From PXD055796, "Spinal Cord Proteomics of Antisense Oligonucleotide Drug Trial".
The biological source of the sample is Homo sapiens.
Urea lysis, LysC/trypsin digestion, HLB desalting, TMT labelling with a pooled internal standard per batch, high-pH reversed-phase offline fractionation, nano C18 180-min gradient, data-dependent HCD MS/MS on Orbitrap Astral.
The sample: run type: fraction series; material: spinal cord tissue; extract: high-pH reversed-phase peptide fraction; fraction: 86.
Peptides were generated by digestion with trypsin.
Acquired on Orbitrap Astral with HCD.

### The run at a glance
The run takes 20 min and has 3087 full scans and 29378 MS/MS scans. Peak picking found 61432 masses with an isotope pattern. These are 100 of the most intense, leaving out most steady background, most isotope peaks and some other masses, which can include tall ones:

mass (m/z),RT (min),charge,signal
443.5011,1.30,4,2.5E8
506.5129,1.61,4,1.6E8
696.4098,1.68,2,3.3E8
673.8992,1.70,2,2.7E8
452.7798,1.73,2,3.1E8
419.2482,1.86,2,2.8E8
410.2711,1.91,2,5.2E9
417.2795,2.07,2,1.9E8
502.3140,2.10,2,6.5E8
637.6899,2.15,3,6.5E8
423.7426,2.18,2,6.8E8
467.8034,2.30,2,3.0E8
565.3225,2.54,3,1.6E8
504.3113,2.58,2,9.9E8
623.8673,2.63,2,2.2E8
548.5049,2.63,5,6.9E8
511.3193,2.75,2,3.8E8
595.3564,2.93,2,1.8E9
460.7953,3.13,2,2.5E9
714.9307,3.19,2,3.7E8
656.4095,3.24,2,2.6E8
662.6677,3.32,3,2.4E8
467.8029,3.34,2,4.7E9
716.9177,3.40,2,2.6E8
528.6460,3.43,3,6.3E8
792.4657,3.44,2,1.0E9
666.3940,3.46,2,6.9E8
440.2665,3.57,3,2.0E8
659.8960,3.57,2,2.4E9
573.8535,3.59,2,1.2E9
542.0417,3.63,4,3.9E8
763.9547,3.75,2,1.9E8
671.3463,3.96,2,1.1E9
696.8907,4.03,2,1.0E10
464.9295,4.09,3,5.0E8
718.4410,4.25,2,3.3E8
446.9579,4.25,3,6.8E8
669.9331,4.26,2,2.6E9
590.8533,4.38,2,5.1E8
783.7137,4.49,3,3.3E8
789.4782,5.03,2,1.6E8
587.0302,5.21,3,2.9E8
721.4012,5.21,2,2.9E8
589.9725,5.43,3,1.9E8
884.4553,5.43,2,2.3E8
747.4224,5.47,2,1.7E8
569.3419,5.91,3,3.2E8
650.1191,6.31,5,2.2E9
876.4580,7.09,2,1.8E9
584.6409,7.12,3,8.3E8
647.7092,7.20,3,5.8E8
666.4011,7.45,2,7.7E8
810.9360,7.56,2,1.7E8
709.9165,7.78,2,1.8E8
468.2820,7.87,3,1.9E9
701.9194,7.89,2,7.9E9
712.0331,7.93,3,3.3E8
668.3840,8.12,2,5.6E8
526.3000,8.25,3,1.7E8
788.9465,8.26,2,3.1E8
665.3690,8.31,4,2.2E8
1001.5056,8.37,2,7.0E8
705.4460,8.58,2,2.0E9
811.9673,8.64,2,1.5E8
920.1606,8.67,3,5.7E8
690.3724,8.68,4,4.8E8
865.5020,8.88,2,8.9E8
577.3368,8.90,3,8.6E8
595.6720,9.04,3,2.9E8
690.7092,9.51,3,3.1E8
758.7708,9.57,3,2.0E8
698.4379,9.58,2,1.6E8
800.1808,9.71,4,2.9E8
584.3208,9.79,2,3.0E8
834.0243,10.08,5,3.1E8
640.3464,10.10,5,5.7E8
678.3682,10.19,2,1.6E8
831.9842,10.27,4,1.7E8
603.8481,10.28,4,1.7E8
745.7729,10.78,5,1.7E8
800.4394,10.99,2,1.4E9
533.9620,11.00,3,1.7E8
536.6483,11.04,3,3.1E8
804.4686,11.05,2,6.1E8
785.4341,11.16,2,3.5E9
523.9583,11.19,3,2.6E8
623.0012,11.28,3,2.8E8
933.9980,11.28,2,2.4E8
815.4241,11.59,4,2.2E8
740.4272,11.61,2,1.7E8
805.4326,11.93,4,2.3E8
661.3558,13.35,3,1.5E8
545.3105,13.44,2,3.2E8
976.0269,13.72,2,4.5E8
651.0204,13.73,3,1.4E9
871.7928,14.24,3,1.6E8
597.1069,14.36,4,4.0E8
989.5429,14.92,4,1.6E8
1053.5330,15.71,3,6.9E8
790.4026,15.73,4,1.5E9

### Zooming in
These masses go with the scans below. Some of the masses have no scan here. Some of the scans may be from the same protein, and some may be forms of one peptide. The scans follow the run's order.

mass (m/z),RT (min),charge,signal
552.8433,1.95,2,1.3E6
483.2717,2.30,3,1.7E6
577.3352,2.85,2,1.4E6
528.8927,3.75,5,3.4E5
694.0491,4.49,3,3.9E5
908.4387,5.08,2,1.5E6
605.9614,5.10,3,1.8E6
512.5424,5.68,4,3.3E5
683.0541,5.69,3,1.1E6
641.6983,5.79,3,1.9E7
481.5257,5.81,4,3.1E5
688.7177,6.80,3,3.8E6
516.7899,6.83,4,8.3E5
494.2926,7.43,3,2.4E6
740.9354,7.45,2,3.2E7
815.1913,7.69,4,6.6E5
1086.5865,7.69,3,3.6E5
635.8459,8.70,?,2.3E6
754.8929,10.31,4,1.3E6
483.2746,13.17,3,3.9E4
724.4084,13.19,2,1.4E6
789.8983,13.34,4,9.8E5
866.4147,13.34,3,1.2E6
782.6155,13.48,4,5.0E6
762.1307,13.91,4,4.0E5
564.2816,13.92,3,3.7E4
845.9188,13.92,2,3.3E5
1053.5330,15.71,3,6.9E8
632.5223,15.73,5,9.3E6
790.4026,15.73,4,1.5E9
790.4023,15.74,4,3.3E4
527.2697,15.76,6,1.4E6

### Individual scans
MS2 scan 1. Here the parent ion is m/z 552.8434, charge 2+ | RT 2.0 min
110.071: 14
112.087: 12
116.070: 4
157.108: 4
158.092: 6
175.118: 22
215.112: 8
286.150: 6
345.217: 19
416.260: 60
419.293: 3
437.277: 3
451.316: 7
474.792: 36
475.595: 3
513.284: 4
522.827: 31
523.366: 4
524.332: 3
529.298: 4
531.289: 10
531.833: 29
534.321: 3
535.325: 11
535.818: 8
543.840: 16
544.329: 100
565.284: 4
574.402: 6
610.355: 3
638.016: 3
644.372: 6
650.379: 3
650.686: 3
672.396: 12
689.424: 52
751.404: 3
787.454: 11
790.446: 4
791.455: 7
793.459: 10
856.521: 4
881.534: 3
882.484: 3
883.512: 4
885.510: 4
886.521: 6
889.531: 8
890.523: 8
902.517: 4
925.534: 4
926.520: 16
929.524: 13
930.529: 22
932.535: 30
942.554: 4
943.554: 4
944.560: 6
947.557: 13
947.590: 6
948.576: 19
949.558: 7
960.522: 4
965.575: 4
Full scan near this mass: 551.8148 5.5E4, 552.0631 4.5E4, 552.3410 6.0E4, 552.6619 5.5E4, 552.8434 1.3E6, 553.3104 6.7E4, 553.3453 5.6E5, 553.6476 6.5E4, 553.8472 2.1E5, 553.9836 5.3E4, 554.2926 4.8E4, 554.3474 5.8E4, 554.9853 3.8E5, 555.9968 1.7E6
Putative peptide: [+304.2071]-RLDLAGR (0.55); alternatively [+304.2071]-RLDIAGR (0.25); alternatively [+304.2071]-RIDIAGR (0.15)
I/L variants: identical fragment masses.
Peak assignments under the best match: R-17 immonium 112.087 | y1-18 157.108 | y1-17 158.092 | y1 175.118 | y2-17 215.112 | y3-17 286.150 | y4 416.260 | b5(2+) 437.277 | y5-18 513.284 | y5 531.289 | parent-18(2+) 543.840 | parent-17(2+) 544.329 | b2 574.402 | y6 644.372 | b3-17 672.396 | b3 689.424 | b5-17 856.521

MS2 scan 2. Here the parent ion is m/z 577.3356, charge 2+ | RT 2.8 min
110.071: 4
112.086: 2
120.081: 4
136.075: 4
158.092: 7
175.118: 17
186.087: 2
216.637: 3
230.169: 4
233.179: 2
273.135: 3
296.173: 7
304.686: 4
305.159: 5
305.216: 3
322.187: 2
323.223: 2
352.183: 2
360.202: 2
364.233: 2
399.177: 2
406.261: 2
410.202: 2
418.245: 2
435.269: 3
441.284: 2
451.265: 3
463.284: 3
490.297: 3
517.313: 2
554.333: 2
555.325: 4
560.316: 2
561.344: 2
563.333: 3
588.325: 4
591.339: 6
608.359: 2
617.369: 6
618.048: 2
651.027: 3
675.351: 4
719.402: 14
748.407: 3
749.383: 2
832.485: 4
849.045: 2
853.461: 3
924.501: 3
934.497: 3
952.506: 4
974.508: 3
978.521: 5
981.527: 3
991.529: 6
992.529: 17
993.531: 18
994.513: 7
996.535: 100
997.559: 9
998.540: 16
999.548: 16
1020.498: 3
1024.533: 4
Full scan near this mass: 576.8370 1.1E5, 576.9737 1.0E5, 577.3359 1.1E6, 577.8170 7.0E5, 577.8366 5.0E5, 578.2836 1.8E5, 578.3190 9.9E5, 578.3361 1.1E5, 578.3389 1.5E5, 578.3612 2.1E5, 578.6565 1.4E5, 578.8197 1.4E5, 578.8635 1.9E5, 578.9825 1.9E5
Putative peptide: [+304.2071]-TGQQLFR (0.99)
Peak assignments: R-17 immonium 112.086 | F immonium 120.081 | y1-17 158.092 | y1 175.118 | y2-17 305.159 | whole tag 305.216 | y2 322.187 | b1 406.261 | y3-17 418.245 | y3 435.269 | b2 463.284 | y4 563.333 | b3 591.339 | b4 719.402 | y6 748.407 | b5 832.485

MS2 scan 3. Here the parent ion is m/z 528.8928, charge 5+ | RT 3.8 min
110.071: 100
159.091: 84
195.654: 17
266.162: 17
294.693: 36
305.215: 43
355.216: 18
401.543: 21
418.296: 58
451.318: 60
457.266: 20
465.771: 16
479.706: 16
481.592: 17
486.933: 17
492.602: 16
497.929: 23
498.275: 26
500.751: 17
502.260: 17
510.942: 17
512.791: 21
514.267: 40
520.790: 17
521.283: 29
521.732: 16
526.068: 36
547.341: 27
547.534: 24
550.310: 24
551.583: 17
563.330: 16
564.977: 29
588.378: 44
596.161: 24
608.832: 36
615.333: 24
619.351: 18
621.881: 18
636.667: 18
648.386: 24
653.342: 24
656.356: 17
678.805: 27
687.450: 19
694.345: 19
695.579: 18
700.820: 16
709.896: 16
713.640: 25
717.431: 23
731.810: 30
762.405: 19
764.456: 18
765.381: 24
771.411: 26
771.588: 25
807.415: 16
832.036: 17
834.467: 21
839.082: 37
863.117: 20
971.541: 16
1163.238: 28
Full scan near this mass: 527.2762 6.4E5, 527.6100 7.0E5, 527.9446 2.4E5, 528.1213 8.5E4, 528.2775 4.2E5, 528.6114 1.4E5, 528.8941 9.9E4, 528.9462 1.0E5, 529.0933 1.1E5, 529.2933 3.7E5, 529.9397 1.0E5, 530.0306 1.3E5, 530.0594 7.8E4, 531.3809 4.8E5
Putative peptide: IETWHK[+304.2071]PDLGTQENVHK[+304.2071] (0.90)
Peak assignments: H immonium 110.071 | W immonium 159.091 | y2(2+) 294.693 | whole tag 305.215 | y1 451.318 | y5-17(2+) 457.266 | y5(2+) 465.771 | y6-18(2+) 520.790 | y6-17(2+) 521.283 | b6(2+) 550.310 | y2 588.378 | y8(2+) 608.832 | b8(2+) 656.356 | y3 687.450 | y11-18(2+) 762.405 | y11(2+) 771.411

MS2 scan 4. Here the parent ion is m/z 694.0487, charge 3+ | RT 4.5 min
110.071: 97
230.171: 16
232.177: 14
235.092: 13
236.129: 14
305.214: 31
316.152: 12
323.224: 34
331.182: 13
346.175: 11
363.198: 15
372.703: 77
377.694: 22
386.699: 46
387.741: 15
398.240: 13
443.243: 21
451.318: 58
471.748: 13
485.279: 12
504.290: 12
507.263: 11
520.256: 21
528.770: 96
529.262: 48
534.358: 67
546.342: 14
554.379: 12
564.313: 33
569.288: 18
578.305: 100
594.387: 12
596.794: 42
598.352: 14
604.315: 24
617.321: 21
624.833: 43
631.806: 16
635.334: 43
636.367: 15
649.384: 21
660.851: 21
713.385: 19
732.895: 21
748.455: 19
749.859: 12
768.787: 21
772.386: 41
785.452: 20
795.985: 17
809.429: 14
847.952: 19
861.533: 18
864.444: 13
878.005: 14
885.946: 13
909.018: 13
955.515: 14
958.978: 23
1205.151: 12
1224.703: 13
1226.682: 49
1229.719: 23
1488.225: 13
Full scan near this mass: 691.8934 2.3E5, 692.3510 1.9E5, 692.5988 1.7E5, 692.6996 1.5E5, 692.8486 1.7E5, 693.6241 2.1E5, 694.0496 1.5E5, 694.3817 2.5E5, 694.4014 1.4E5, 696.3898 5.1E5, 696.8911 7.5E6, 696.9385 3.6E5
Putative peptide: [+304.2071]-ENSHLGNVLVDM[+15.9949]K[+304.2071] (0.99)
Peak assignments: H immonium 110.071 | whole tag 305.214 | b4-18(2+) 377.694 | b4(2+) 386.699 | b5(2+) 443.243 | y1 451.318 | b6(2+) 471.748 | y6-17(2+) 504.290 | b7-17(2+) 520.256 | b7(2+) 528.770 | y2-64 534.358 | b8(2+) 578.305 | y2 598.352 | b3-18 617.321 | b3 635.334 | y3-64 649.384 | y3 713.385 | b11-18(2+) 732.895 | b4 772.386 | y5-64 861.533

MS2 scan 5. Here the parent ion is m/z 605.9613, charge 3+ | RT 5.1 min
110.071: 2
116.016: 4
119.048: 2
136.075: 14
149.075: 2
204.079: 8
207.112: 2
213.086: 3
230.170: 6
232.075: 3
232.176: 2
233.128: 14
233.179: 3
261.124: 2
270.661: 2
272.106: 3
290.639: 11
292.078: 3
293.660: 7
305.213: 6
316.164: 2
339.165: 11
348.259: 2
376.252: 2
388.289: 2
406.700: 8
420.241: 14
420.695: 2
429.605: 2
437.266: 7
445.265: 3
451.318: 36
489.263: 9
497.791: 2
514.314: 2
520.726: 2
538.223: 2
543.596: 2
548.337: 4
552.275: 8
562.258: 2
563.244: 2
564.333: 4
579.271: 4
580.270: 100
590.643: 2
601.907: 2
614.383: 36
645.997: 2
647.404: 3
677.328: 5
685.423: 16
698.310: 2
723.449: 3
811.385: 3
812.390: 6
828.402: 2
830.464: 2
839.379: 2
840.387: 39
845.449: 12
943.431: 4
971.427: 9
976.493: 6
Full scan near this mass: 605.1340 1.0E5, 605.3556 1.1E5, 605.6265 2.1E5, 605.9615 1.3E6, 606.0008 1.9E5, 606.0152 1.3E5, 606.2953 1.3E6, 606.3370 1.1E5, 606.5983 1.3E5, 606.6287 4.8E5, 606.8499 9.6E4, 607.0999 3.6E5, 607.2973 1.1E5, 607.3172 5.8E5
Putative peptide: [+304.2071]-DC[+57.0215]PYMC[+57.0215]AYK[+304.2071] (0.99)
Peak assignments: Y immonium 136.075 | internal C[+57.0215]A-28 204.079 | internal C[+57.0215]A 232.075 | internal PY-28 233.128 | internal PY 261.124 | internal MC[+57.0215] 292.078 | whole tag 305.213 | b1 420.241 | y1 451.318 | a2 552.275 | b2-18 562.258 | b2 580.270 | y2 614.383 | b3 677.328 | y3 685.423 | a4 812.390 | b4 840.387 | y4 845.449 | a5 943.431 | b5 971.427 | y5 976.493

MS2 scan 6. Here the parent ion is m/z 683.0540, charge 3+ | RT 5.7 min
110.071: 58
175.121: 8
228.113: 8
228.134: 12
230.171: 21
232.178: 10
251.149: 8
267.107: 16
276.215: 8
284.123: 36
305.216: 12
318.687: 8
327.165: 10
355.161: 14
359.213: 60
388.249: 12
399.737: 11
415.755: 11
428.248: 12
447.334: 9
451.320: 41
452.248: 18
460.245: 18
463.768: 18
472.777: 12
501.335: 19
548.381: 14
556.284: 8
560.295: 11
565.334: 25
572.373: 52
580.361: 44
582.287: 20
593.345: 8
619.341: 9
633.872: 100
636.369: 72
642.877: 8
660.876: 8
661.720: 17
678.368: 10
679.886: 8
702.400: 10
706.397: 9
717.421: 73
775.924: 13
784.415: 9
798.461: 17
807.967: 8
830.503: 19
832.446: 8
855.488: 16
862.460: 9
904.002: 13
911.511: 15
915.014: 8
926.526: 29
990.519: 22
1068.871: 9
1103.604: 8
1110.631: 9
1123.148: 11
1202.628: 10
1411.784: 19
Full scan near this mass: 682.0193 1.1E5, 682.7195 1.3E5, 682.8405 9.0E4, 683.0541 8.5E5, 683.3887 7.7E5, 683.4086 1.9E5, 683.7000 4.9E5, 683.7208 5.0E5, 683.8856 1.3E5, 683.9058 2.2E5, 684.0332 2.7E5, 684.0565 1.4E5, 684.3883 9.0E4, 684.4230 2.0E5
Putative peptide: [+304.2071]-M[+15.9949]LAPEGALNIHEK[+304.2071] (0.99)
Peak assignments: H immonium 110.071 | internal LN 228.134 | internal IH 251.149 | internal HE 267.107 | internal PEG 284.123 | whole tag 305.216 | internal APEG 355.161 | y3(2+) 359.213 | y4(2+) 415.755 | y1 451.320 | b1 452.248 | y5-18(2+) 463.768 | y5(2+) 472.777 | b2-64 501.335 | b2 565.334 | b3-64 572.373 | y2 580.361 | internal PEGALN 582.287 | y8(2+) 593.345 | b3 636.369 | parent-64(3+) 661.720 | y10(2+) 706.397 | y3 717.421 | y12(2+) 798.461 | y4 830.503 | b6-64 855.488 | b5 862.460 | y5-18 926.526 | b7 990.519 | b8 1103.604 | y10 1411.784

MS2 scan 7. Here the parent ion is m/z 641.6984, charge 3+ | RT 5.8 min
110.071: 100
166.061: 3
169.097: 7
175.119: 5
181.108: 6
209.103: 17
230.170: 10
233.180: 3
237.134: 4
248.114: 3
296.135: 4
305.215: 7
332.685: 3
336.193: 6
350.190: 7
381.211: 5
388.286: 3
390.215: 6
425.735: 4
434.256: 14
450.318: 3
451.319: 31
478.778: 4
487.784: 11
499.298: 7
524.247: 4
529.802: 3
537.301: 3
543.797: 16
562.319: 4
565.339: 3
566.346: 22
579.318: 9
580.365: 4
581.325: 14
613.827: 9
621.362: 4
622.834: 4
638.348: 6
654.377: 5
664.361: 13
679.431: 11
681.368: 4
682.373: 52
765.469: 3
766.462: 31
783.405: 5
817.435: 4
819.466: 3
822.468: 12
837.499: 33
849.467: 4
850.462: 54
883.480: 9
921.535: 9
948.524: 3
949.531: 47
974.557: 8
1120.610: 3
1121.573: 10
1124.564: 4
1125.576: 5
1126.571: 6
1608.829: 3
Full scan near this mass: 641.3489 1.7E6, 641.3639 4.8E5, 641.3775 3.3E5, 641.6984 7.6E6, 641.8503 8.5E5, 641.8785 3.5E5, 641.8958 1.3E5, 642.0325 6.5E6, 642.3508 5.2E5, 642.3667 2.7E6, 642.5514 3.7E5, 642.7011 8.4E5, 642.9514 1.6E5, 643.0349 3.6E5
Putative peptide: [+304.2071]-EFTPAVHASLDK[+304.2071] (0.99)
Peak assignments: H immonium 110.071 | internal PA 169.097 | internal HA-28 181.108 | internal HA 209.103 | internal VH 237.134 | internal HAS 296.135 | whole tag 305.215 | b1 434.256 | y1 451.319 | y6-18(2+) 478.778 | y6(2+) 487.784 | b7(2+) 543.797 | y2 566.346 | b8(2+) 579.318 | b2 581.325 | b9-18(2+) 613.827 | y9(2+) 621.362 | b9(2+) 622.834 | a3 654.377 | b3-18 664.361 | y3 679.431 | b3 682.373 | y4 766.462 | a5 822.468 | y5 837.499 | b5 850.462 | a6 921.535 | b6 949.531 | y6 974.557

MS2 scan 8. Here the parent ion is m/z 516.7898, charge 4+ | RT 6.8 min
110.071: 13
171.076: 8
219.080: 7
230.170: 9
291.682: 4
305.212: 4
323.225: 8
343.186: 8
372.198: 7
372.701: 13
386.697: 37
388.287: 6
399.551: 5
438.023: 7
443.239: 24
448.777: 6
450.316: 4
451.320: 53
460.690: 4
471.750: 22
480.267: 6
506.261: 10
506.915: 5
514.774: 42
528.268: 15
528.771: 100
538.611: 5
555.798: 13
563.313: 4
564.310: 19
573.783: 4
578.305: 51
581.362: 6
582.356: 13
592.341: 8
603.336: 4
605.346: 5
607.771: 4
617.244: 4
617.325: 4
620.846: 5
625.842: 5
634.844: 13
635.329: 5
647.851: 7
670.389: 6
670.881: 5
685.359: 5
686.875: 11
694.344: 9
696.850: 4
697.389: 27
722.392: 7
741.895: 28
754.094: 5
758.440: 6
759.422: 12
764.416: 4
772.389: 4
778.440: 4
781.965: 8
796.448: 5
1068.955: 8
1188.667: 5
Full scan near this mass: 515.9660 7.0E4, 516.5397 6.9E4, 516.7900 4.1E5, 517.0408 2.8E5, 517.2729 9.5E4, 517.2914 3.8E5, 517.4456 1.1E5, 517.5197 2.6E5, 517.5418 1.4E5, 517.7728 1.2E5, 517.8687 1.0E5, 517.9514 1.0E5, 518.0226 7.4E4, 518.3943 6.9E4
Compared with scan 4, this peptide measures about 15.99 Da lighter. Recurring here: that scan's b3, b4, b4(2+), b5(2+), b6(2+), b7(2+), b8(2+) and y1. Moved by the same mass: scan 4's y2 to 582.356, y3 to 697.389.
Putative peptide: [+304.2071]-ENSHLGNVLVDMK[+304.2071] (0.99)
Peak assignments: H immonium 110.071 | y2(2+) 291.682 | whole tag 305.212 | b4(2+) 386.697 | b5(2+) 443.239 | y1 451.320 | b6(2+) 471.750 | b7(2+) 528.771 | b8(2+) 578.305 | y2 582.356 | b9-18(2+) 625.842 | b9(2+) 634.844 | b3 635.329 | y3 697.389 | b11(2+) 741.895 | b4 772.389 | y4-18 778.440 | y4 796.448

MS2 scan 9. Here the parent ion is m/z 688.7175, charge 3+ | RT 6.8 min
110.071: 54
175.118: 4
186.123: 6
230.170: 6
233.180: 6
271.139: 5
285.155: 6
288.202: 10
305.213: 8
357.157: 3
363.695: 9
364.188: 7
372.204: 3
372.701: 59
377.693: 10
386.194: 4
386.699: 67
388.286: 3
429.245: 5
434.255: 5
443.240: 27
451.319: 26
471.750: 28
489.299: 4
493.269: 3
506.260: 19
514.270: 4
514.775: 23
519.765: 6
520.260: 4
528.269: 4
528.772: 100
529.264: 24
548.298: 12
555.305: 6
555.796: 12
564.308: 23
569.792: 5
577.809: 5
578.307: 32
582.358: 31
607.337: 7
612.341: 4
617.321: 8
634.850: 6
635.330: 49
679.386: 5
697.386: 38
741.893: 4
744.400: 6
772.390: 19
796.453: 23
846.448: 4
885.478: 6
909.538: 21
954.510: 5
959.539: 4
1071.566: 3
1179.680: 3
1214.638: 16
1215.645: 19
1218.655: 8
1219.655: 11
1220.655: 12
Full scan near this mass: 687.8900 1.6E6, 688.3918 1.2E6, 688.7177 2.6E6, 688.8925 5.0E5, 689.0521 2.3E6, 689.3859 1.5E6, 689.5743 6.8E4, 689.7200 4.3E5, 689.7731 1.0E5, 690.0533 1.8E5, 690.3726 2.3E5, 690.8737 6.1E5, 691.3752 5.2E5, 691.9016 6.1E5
The same neutral mass as scan 8, at another charge and at about the same time. Shared peaks include that scan's b7(2+), b8(2+), b9(2+), b11(2+), y1, y2, y3 and y4.
Putative peptide: [+304.2071]-ENSHLGNVLVDMK[+304.2071] (0.99)
Peak assignments: H immonium 110.071 | internal GNV 271.139 | internal LGN 285.155 | whole tag 305.213 | b4-18(2+) 377.693 | b4(2+) 386.699 | b1 434.255 | b5(2+) 443.240 | y1 451.319 | b6(2+) 471.750 | b7-18(2+) 519.765 | b7-17(2+) 520.260 | b7(2+) 528.772 | b2 548.298 | b8-17(2+) 569.792 | b8(2+) 578.307 | y2 582.358 | a3 607.337 | b3-18 617.321 | b9(2+) 634.850 | b3 635.330 | y3 697.386 | b11(2+) 741.893 | b4 772.390 | y4 796.453 | b5 885.478 | y5 909.538 | y8 1179.680

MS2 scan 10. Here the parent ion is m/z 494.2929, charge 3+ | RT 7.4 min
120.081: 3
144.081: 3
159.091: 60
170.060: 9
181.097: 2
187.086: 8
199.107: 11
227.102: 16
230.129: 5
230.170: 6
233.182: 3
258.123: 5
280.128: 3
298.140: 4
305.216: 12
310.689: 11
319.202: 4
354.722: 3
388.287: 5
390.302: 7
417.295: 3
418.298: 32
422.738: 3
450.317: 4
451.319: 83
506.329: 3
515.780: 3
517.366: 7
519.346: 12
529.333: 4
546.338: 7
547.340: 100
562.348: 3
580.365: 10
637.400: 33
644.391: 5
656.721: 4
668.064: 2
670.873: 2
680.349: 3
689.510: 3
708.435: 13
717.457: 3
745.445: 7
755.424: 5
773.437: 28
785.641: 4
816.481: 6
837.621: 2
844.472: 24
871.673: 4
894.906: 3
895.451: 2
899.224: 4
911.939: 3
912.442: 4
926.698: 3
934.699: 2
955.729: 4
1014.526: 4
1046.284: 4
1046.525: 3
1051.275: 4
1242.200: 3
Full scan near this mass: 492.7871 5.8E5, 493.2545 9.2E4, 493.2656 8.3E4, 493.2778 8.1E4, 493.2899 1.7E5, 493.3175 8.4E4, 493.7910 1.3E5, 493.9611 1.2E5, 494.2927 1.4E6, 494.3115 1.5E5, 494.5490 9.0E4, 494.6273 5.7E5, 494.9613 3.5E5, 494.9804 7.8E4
Putative peptide: [+304.2071]-LEPEAWK[+304.2071] (0.99)
Peak assignments: W immonium 159.091 | internal EP-28 199.107 | internal EP 227.102 | internal AW-28 230.129 | internal AW 258.123 | internal PEA-18 280.128 | internal PEA 298.140 | whole tag 305.216 | y2-17(2+) 310.689 | y2(2+) 319.202 | y3(2+) 354.722 | a1 390.302 | b1 418.298 | y1 451.319 | a2 519.346 | b2-18 529.333 | b2 547.340 | y2 637.400 | b3 644.391 | y3 708.435 | a4 745.445 | b4-18 755.424 | b4 773.437 | a5 816.481 | b5 844.472

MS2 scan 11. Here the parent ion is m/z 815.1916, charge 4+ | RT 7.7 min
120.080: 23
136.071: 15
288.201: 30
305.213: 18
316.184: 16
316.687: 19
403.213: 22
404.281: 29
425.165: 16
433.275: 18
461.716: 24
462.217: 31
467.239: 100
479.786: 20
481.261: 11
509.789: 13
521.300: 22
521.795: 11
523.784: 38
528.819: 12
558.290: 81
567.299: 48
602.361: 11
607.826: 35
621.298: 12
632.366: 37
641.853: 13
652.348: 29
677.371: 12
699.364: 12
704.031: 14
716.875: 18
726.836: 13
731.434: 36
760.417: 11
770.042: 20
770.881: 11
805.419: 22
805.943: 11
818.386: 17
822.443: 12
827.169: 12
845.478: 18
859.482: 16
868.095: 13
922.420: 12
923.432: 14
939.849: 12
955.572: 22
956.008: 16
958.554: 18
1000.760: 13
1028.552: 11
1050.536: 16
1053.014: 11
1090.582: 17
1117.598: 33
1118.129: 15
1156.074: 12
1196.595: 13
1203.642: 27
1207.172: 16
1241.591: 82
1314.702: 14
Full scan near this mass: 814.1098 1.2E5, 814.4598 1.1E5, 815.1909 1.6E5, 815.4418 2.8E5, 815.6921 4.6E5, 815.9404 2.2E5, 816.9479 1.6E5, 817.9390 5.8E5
Putative peptide: [+304.2071]-QAQVNLTVVDK[+304.2071]PDPPAGTPC[+57.0215]ASDIR (0.90)
Peak assignments: y2 288.201 | whole tag 305.213 | b1 433.275 | y12(2+) 621.298 | b3 632.366 | b4 731.434 | internal DK[+304.2071]PD 760.417 | y7 818.386 | b5 845.478 | b6 958.554 | y17(2+) 1050.536 | y12 1241.591

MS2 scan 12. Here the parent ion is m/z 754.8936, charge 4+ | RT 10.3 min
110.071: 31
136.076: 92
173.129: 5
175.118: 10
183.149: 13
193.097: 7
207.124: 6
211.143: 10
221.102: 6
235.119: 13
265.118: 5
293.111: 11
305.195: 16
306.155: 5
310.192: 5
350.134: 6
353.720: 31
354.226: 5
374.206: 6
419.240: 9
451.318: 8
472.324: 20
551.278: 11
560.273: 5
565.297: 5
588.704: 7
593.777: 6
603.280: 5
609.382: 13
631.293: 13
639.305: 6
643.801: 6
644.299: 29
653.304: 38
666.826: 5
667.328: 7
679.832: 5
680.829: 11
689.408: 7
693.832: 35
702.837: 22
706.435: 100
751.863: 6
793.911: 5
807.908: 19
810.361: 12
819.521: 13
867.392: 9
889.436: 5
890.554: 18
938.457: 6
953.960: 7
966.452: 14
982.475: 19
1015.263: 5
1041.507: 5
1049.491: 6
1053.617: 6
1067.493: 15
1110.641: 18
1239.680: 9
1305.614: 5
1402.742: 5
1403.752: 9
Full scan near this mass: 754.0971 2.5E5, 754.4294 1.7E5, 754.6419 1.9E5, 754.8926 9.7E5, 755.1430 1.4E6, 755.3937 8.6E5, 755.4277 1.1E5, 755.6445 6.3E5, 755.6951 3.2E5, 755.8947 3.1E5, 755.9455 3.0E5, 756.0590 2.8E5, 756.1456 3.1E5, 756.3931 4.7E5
Putative peptide: [+304.2071]-MDSGDGVTHTVPIYEGYALPHAILR (0.99)
Peak assignments: H immonium 110.071 | Y immonium 136.076 | y1 175.118 | internal PI-28 183.149 | internal PH-28 207.124 | internal PI 211.143 | internal PH 235.119 | internal YE-28 265.118 | internal YE 293.111 | y5(2+) 305.195 | internal PHA 306.155 | internal YEG 350.134 | y6(2+) 353.720 | internal PIY 374.206 | internal ALPH 419.240 | y4 472.324 | b2 551.278 | internal PIYEG 560.273 | b9-18(2+) 593.777 | y5 609.382 | b10-18(2+) 644.299 | b10(2+) 653.304 | y6-17 689.408 | b11-18(2+) 693.832 | b11(2+) 702.837 | y6 706.435 | b13(2+) 807.908 | b5 810.361 | y7 819.521 | b6 867.392 | b14(2+) 889.436 | y8 890.554 | a7 938.457 | b15(2+) 953.960 | b7 966.452 | b16(2+) 982.475 | b8-18 1049.491 | y9 1053.617 | b8 1067.493 | y10 1110.641 | y11 1239.680 | b10 1305.614 | y12 1402.742 | y12 M+1 1403.752

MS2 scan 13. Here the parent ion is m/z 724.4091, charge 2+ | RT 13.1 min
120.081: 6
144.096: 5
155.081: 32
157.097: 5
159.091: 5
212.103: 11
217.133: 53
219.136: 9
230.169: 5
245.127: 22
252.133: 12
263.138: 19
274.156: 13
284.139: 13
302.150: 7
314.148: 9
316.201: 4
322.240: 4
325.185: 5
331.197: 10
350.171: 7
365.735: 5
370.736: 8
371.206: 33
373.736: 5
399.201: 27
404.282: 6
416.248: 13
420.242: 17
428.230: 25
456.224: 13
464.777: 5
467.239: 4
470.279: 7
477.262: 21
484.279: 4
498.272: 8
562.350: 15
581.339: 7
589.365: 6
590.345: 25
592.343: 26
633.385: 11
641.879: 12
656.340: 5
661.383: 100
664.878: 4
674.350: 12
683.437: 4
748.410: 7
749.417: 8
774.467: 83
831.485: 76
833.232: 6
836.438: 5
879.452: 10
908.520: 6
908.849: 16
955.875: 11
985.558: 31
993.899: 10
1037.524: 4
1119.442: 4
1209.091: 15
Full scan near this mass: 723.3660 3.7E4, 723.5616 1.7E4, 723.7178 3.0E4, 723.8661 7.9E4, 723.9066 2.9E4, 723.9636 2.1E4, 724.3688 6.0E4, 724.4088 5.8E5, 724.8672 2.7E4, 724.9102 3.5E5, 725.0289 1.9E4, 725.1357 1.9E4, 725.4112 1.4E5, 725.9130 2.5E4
Putative peptide: [+304.2071]-DGLALGPGPFVT (0.99)
Peak assignments: F immonium 120.081 | internal GP 155.081 | internal GPG 212.103 | internal PF-28 217.133 | y2 219.136 | internal PF 245.127 | internal PGP 252.133 | internal GPF 302.150 | internal LGPG 325.185 | internal PGPF 399.201 | b1 420.242 | b2 477.262 | internal PGPFV 498.272 | a3 562.350 | b3 590.345 | a4 633.385 | y7-18 656.340 | b4 661.383 | y7 674.350 | b5 774.467 | b6 831.485 | b8 985.558

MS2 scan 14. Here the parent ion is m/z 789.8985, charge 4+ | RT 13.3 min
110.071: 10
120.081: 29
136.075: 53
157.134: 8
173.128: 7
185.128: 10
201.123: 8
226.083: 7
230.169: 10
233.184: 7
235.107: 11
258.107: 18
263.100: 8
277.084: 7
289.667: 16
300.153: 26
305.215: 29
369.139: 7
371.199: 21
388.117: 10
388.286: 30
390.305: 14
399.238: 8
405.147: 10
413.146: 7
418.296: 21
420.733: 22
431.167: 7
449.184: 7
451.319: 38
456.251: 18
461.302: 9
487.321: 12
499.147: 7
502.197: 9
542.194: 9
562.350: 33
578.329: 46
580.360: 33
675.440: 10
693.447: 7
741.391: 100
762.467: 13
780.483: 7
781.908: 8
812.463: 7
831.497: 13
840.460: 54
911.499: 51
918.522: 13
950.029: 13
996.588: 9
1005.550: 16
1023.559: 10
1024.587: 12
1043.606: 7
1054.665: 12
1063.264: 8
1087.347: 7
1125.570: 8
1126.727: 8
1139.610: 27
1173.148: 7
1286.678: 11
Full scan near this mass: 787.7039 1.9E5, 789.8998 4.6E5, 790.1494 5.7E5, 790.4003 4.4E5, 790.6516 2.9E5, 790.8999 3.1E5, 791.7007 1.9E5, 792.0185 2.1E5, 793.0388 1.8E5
Putative peptide: unknown

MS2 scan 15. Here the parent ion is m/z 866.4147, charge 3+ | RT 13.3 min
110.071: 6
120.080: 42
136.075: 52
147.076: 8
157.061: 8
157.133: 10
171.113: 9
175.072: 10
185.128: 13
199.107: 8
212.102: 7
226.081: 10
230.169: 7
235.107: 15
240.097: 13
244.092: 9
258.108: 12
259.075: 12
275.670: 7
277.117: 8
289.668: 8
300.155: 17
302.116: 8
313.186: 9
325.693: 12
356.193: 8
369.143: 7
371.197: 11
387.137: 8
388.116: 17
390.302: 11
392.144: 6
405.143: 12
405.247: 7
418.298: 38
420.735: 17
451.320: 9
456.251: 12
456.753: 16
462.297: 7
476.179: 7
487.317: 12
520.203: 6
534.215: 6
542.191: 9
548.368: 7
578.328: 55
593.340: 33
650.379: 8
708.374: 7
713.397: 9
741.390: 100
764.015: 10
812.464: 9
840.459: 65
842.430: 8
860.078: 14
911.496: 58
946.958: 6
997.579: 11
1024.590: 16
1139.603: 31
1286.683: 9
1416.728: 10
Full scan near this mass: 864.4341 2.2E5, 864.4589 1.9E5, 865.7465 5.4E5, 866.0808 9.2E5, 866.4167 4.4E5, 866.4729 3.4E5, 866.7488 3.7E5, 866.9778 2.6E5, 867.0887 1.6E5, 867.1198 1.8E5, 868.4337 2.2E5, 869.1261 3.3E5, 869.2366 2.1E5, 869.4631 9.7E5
Putative peptide: [+304.2071]-LC[+57.0215]YVALDFEQEMATAASSSSL (0.90)
Peak assignments: F immonium 120.080 | Y immonium 136.075 | internal SS-28 147.076 | internal SS-18 157.061 | internal AL-28 157.133 | internal VA 171.113 | internal SS 175.072 | internal AL 185.128 | internal EQ-18 240.097 | internal EQ 258.108 | internal FE 277.117 | internal ALD 300.155 | a1 390.302 | internal DFE 392.144 | b1 418.298 | internal DFEQ 520.203 | internal FEQE 534.215 | b2 578.328 | a3 713.397 | b3 741.390 | a4 812.464 | b4 840.459 | b5 911.496 | b7 1139.603 | b8 1286.683

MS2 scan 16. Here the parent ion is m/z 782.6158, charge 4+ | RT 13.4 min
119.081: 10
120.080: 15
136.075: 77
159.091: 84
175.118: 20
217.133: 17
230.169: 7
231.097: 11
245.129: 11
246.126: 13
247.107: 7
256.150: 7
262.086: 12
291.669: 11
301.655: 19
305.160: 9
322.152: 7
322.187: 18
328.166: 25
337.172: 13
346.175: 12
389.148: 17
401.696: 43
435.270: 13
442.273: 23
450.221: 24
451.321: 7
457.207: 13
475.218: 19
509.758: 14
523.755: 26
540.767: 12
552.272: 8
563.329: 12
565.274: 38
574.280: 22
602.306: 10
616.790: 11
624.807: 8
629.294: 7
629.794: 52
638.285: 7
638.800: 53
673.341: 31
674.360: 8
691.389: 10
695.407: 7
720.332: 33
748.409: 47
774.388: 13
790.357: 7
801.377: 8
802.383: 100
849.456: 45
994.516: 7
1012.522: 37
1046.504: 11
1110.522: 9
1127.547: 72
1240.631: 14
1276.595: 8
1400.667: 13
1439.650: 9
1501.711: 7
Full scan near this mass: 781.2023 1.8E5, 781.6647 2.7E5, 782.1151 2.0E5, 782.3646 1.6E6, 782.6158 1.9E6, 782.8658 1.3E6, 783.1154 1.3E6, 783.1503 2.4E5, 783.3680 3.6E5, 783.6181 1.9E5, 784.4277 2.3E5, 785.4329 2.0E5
Putative peptide: [+304.2071]-HC[+57.0215]AEPFTEYWTC[+57.0215]IDYTGQQLFR with an M+1 precursor (0.99)
Peak assignments: F immonium 120.080 | Y immonium 136.075 | W immonium 159.091 | y1 175.118 | internal PF-28 217.133 | internal TE 231.097 | internal PF 245.129 | internal TC[+57.0215] 262.086 | b2(2+) 301.655 | y2-17 305.160 | y2 322.187 | b3-18(2+) 328.166 | b3(2+) 337.172 | internal PFT 346.175 | internal C[+57.0215]ID 389.148 | b4(2+) 401.696 | y3 435.270 | b1 442.273 | b5(2+) 450.221 | internal EPFT 475.218 | b6(2+) 523.755 | y4 563.329 | b7-18(2+) 565.274 | b7(2+) 574.280 | b2 602.306 | b8-18(2+) 629.794 | internal PFTEY 638.285 | b8(2+) 638.800 | b3 673.341 | y5-17 674.360 | y5 691.389 | b9(2+) 720.332 | y6 748.409 | a4 774.388 | b4 802.383 | y7 849.456 | y8-18 994.516 | y8 1012.522 | b6 1046.504 | y9-17 1110.522 | y9 1127.547 | y10 1240.631 | b8 1276.595 | y11 1400.667 | b9 1439.650 | y12 1501.711

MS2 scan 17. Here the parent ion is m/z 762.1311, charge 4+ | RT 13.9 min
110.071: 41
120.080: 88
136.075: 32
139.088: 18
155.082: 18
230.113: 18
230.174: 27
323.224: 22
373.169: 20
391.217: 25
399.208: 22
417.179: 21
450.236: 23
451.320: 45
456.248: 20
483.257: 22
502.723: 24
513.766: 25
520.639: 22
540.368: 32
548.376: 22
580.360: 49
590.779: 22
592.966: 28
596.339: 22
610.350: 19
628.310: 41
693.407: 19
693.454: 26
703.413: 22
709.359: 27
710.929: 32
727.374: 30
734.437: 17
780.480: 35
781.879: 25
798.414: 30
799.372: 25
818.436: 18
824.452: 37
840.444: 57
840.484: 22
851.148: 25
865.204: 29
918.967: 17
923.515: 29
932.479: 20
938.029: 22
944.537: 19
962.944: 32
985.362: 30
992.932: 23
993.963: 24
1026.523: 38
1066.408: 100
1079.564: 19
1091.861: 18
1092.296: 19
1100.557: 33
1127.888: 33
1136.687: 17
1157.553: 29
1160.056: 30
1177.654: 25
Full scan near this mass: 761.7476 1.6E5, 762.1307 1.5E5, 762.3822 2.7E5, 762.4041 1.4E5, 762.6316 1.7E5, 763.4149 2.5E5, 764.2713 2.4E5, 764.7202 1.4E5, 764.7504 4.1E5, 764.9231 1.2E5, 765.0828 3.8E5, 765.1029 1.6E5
Putative peptide: [+304.2071]-C[+57.0215]YVALDFEQEMATAASSSSLEK[+304.2071] (0.90)
Peak assignments: F immonium 120.080 | Y immonium 136.075 | internal AAS 230.113 | y1 451.320 | y2 580.360 | b2 628.310 | y3 693.454 | b3-18 709.359 | b3 727.374 | y4 780.480 | b4 798.414 | b6 1026.523 | y19(2+) 1160.056

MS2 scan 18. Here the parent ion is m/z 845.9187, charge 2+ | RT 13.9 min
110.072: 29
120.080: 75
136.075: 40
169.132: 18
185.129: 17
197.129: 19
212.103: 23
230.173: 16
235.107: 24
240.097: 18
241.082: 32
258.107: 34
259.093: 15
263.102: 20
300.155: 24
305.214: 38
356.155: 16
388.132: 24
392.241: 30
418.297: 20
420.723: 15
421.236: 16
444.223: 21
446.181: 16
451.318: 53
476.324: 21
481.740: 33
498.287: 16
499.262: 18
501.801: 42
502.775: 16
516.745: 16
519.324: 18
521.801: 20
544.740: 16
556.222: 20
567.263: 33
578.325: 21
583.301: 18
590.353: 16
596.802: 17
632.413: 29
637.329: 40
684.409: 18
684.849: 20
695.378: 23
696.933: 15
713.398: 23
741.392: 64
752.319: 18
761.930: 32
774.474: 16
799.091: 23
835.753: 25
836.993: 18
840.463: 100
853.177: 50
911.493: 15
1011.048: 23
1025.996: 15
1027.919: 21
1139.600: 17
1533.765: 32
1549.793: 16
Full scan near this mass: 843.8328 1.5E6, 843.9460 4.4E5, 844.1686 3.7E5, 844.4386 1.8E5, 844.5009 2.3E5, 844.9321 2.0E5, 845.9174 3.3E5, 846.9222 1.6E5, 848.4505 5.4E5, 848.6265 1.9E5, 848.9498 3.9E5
Relative to scan 15, this peptide measures about 906.40 Da lighter. The peaks in common include scan 15's b1, b2, b3, b4, b5 and b7.
Putative peptide: [+304.2071]-LC[+57.0215]YVALDFEQE (0.99)
Peak assignments: F immonium 120.080 | Y immonium 136.075 | y2-18 258.107 | y2-17 259.093 | internal ALD 300.155 | whole tag 305.214 | y3-17 388.132 | b1 418.297 | b2 578.325 | a3 713.398 | b3 741.392 | b4 840.463 | b5 911.493 | b7 1139.600

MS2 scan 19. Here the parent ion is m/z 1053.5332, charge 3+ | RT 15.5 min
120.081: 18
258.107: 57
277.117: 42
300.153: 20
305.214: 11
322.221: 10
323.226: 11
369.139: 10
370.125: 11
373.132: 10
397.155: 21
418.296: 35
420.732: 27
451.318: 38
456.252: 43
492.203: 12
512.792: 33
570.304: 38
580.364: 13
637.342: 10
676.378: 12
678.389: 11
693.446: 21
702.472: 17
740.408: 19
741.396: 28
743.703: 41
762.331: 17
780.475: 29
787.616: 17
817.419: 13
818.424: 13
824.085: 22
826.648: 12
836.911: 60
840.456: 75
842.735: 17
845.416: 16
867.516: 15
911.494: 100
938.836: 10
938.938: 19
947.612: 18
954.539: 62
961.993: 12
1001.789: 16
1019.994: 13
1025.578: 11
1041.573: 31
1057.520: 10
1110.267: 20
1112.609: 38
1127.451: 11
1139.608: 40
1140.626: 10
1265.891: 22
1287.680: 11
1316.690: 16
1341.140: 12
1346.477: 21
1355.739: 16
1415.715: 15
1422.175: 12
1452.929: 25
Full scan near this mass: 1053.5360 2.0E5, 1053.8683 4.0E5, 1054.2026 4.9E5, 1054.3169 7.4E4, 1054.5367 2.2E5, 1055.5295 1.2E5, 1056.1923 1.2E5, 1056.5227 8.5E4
Relative to scan 17, the neutral mass is about 113.08 Da heavier. The peaks in common include that scan's y1, y2, y3 and y4. Shifted by that mass: that scan's b2 to 741.396 (b3 here), b3 to 840.456 (b4 here), b4 to 911.494 (b5 here), b6 to 1139.608 (b7 here).
Putative peptide: [+304.2071]-LC[+57.0215]YVALDFEQEMATAASSSSLEK[+304.2071] (0.99)
Peak assignments: F immonium 120.081 | internal ALD 300.153 | whole tag 305.214 | b1 418.296 | y1 451.318 | y2 580.364 | y3 693.446 | b3 741.396 | y4 780.475 | b4 840.456 | y5 867.516 | b5 911.494 | y6 954.539 | y7 1041.573 | y8 1112.609 | b7 1139.608 | y11 1355.739 | b9 1415.715

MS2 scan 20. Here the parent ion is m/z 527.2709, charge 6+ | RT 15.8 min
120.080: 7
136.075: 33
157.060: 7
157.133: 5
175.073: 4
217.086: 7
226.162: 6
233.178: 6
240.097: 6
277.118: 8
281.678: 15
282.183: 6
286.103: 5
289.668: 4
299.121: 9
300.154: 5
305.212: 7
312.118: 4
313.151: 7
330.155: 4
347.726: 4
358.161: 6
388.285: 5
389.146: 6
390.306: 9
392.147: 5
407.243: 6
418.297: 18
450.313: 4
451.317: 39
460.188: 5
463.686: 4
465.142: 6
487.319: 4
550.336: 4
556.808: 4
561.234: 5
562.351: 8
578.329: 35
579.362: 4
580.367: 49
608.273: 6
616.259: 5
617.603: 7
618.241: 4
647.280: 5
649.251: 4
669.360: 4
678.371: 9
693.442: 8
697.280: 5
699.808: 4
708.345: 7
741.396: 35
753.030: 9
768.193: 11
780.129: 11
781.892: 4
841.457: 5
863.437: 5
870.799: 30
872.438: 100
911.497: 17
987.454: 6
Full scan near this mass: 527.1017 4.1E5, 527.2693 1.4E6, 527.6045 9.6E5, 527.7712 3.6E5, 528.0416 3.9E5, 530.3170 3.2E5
Same neutral mass as scan 19, in a different charge state and at about the same time. The peaks in common include that scan's b1, b3, b5, y1, y2 and y3.
Putative peptide: [+304.2071]-LC[+57.0215]YVALDFEQEMATAASSSSLEK[+304.2071] (0.90)
Peak assignments: F immonium 120.080 | Y immonium 136.075 | y1(2+) 226.162 | internal FE 277.118 | y2-18(2+) 281.678 | internal ALD 300.154 | whole tag 305.212 | internal QEM 389.146 | a1 390.306 | b1 418.297 | y1 451.317 | internal QEMA 460.188 | a2 550.336 | y8(2+) 556.808 | y2-18 562.351 | b2 578.329 | y2 580.367 | y11-18(2+) 669.360 | y11(2+) 678.371 | y3 693.442 | b3 741.396 | y14-18(2+) 863.437 | y14(2+) 872.438 | b5 911.497

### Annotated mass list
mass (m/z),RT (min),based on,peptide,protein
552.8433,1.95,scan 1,[+304.2071]-RLDLAGR (I or L uncertain),ACTG1 (or a close relative)
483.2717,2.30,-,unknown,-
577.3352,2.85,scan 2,[+304.2071]-TGQQLFR,NDUFA8
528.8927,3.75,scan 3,IETWHK[+304.2071]PDLGTQENVHK[+304.2071],PITPNA
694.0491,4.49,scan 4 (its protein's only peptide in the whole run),[+304.2071]-ENSHLGNVLVDM[+15.9949]K[+304.2071],MVB12B (rests on one peptide)
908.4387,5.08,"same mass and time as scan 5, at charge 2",[+304.2071]-DC[+57.0215]PYMC[+57.0215]AYK[+304.2071],PITPNA
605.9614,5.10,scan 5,[+304.2071]-DC[+57.0215]PYMC[+57.0215]AYK[+304.2071],PITPNA
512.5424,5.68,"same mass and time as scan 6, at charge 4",[+304.2071]-M[+15.9949]LAPEGALNIHEK[+304.2071],PITPNA
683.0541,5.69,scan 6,[+304.2071]-M[+15.9949]LAPEGALNIHEK[+304.2071],PITPNA
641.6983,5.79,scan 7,[+304.2071]-EFTPAVHASLDK[+304.2071],HBA1 (or a close relative)
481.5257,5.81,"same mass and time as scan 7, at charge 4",[+304.2071]-EFTPAVHASLDK[+304.2071],HBA1 (or a close relative)
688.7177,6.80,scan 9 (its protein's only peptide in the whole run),[+304.2071]-ENSHLGNVLVDMK[+304.2071],MVB12B (rests on one peptide)
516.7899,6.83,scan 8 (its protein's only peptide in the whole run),[+304.2071]-ENSHLGNVLVDMK[+304.2071],MVB12B (rests on one peptide)
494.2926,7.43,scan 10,[+304.2071]-LEPEAWK[+304.2071],PITPNA (or a close relative)
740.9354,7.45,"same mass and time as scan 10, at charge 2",[+304.2071]-LEPEAWK[+304.2071],PITPNA (or a close relative)
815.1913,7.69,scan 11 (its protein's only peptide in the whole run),[+304.2071]-QAQVNLTVVDK[+304.2071]PDPPAGTPC[+57.0215]ASDIR,MYLK (rests on one peptide)
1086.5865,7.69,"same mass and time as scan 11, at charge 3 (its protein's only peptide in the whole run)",[+304.2071]-QAQVNLTVVDK[+304.2071]PDPPAGTPC[+57.0215]ASDIR,MYLK (rests on one peptide)
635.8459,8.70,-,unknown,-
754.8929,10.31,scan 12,[+304.2071]-MDSGDGVTHTVPIYEGYALPHAILR,ACTG1 (or a close relative)
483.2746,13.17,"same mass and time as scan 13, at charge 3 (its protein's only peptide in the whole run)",[+304.2071]-DGLALGPGPFVT,HDHD2 (rests on one peptide)
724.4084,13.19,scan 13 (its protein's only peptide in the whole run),[+304.2071]-DGLALGPGPFVT,HDHD2 (rests on one peptide)
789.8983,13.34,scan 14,unknown,-
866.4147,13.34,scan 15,[+304.2071]-LC[+57.0215]YVALDFEQEMATAASSSSL,ACTG1 (or a close relative)
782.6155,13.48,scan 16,[+304.2071]-HC[+57.0215]AEPFTEYWTC[+57.0215]IDYTGQQLFR with an M+1 precursor,NDUFA8
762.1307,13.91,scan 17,[+304.2071]-C[+57.0215]YVALDFEQEMATAASSSSLEK[+304.2071],ACTG1 (or a close relative)
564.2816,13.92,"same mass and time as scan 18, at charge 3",[+304.2071]-LC[+57.0215]YVALDFEQE,ACTG1 (or a close relative)
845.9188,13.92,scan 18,[+304.2071]-LC[+57.0215]YVALDFEQE,ACTG1 (or a close relative)
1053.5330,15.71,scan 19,[+304.2071]-LC[+57.0215]YVALDFEQEMATAASSSSLEK[+304.2071],ACTG1 (or a close relative)
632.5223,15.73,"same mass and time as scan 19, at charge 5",[+304.2071]-LC[+57.0215]YVALDFEQEMATAASSSSLEK[+304.2071],ACTG1 (or a close relative)
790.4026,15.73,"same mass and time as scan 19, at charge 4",[+304.2071]-LC[+57.0215]YVALDFEQEMATAASSSSLEK[+304.2071],ACTG1 (or a close relative)
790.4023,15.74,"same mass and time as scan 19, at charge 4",[+304.2071]-LC[+57.0215]YVALDFEQEMATAASSSSLEK[+304.2071],ACTG1 (or a close relative)
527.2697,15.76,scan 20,[+304.2071]-LC[+57.0215]YVALDFEQEMATAASSSSLEK[+304.2071],ACTG1 (or a close relative)

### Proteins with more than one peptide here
- Scans 1, 12, 15, 17, 18, 19 and 20: 6 peptides of Actin, cytoplasmic 2 (ACTG1, P63261). These scans cover residues 153-183 and 216-238 of its 375 residues. Each could also come from a close relative.
- Scans 2 and 16: 2 peptides of NADH dehydrogenase [ubiquinone] 1 alpha subcomplex subunit 8 (NDUFA8, P51970). These scans cover residues 77-98 of its 172 residues.
- Scans 3, 5, 6 and 10: 4 peptides of Phosphatidylinositol transfer protein alpha isoform (PITPNA, Q00169). These scans cover residues 74-86, 111-134 and 186-194 of its 270 residues. 1 of the peptides could also come from a close relative.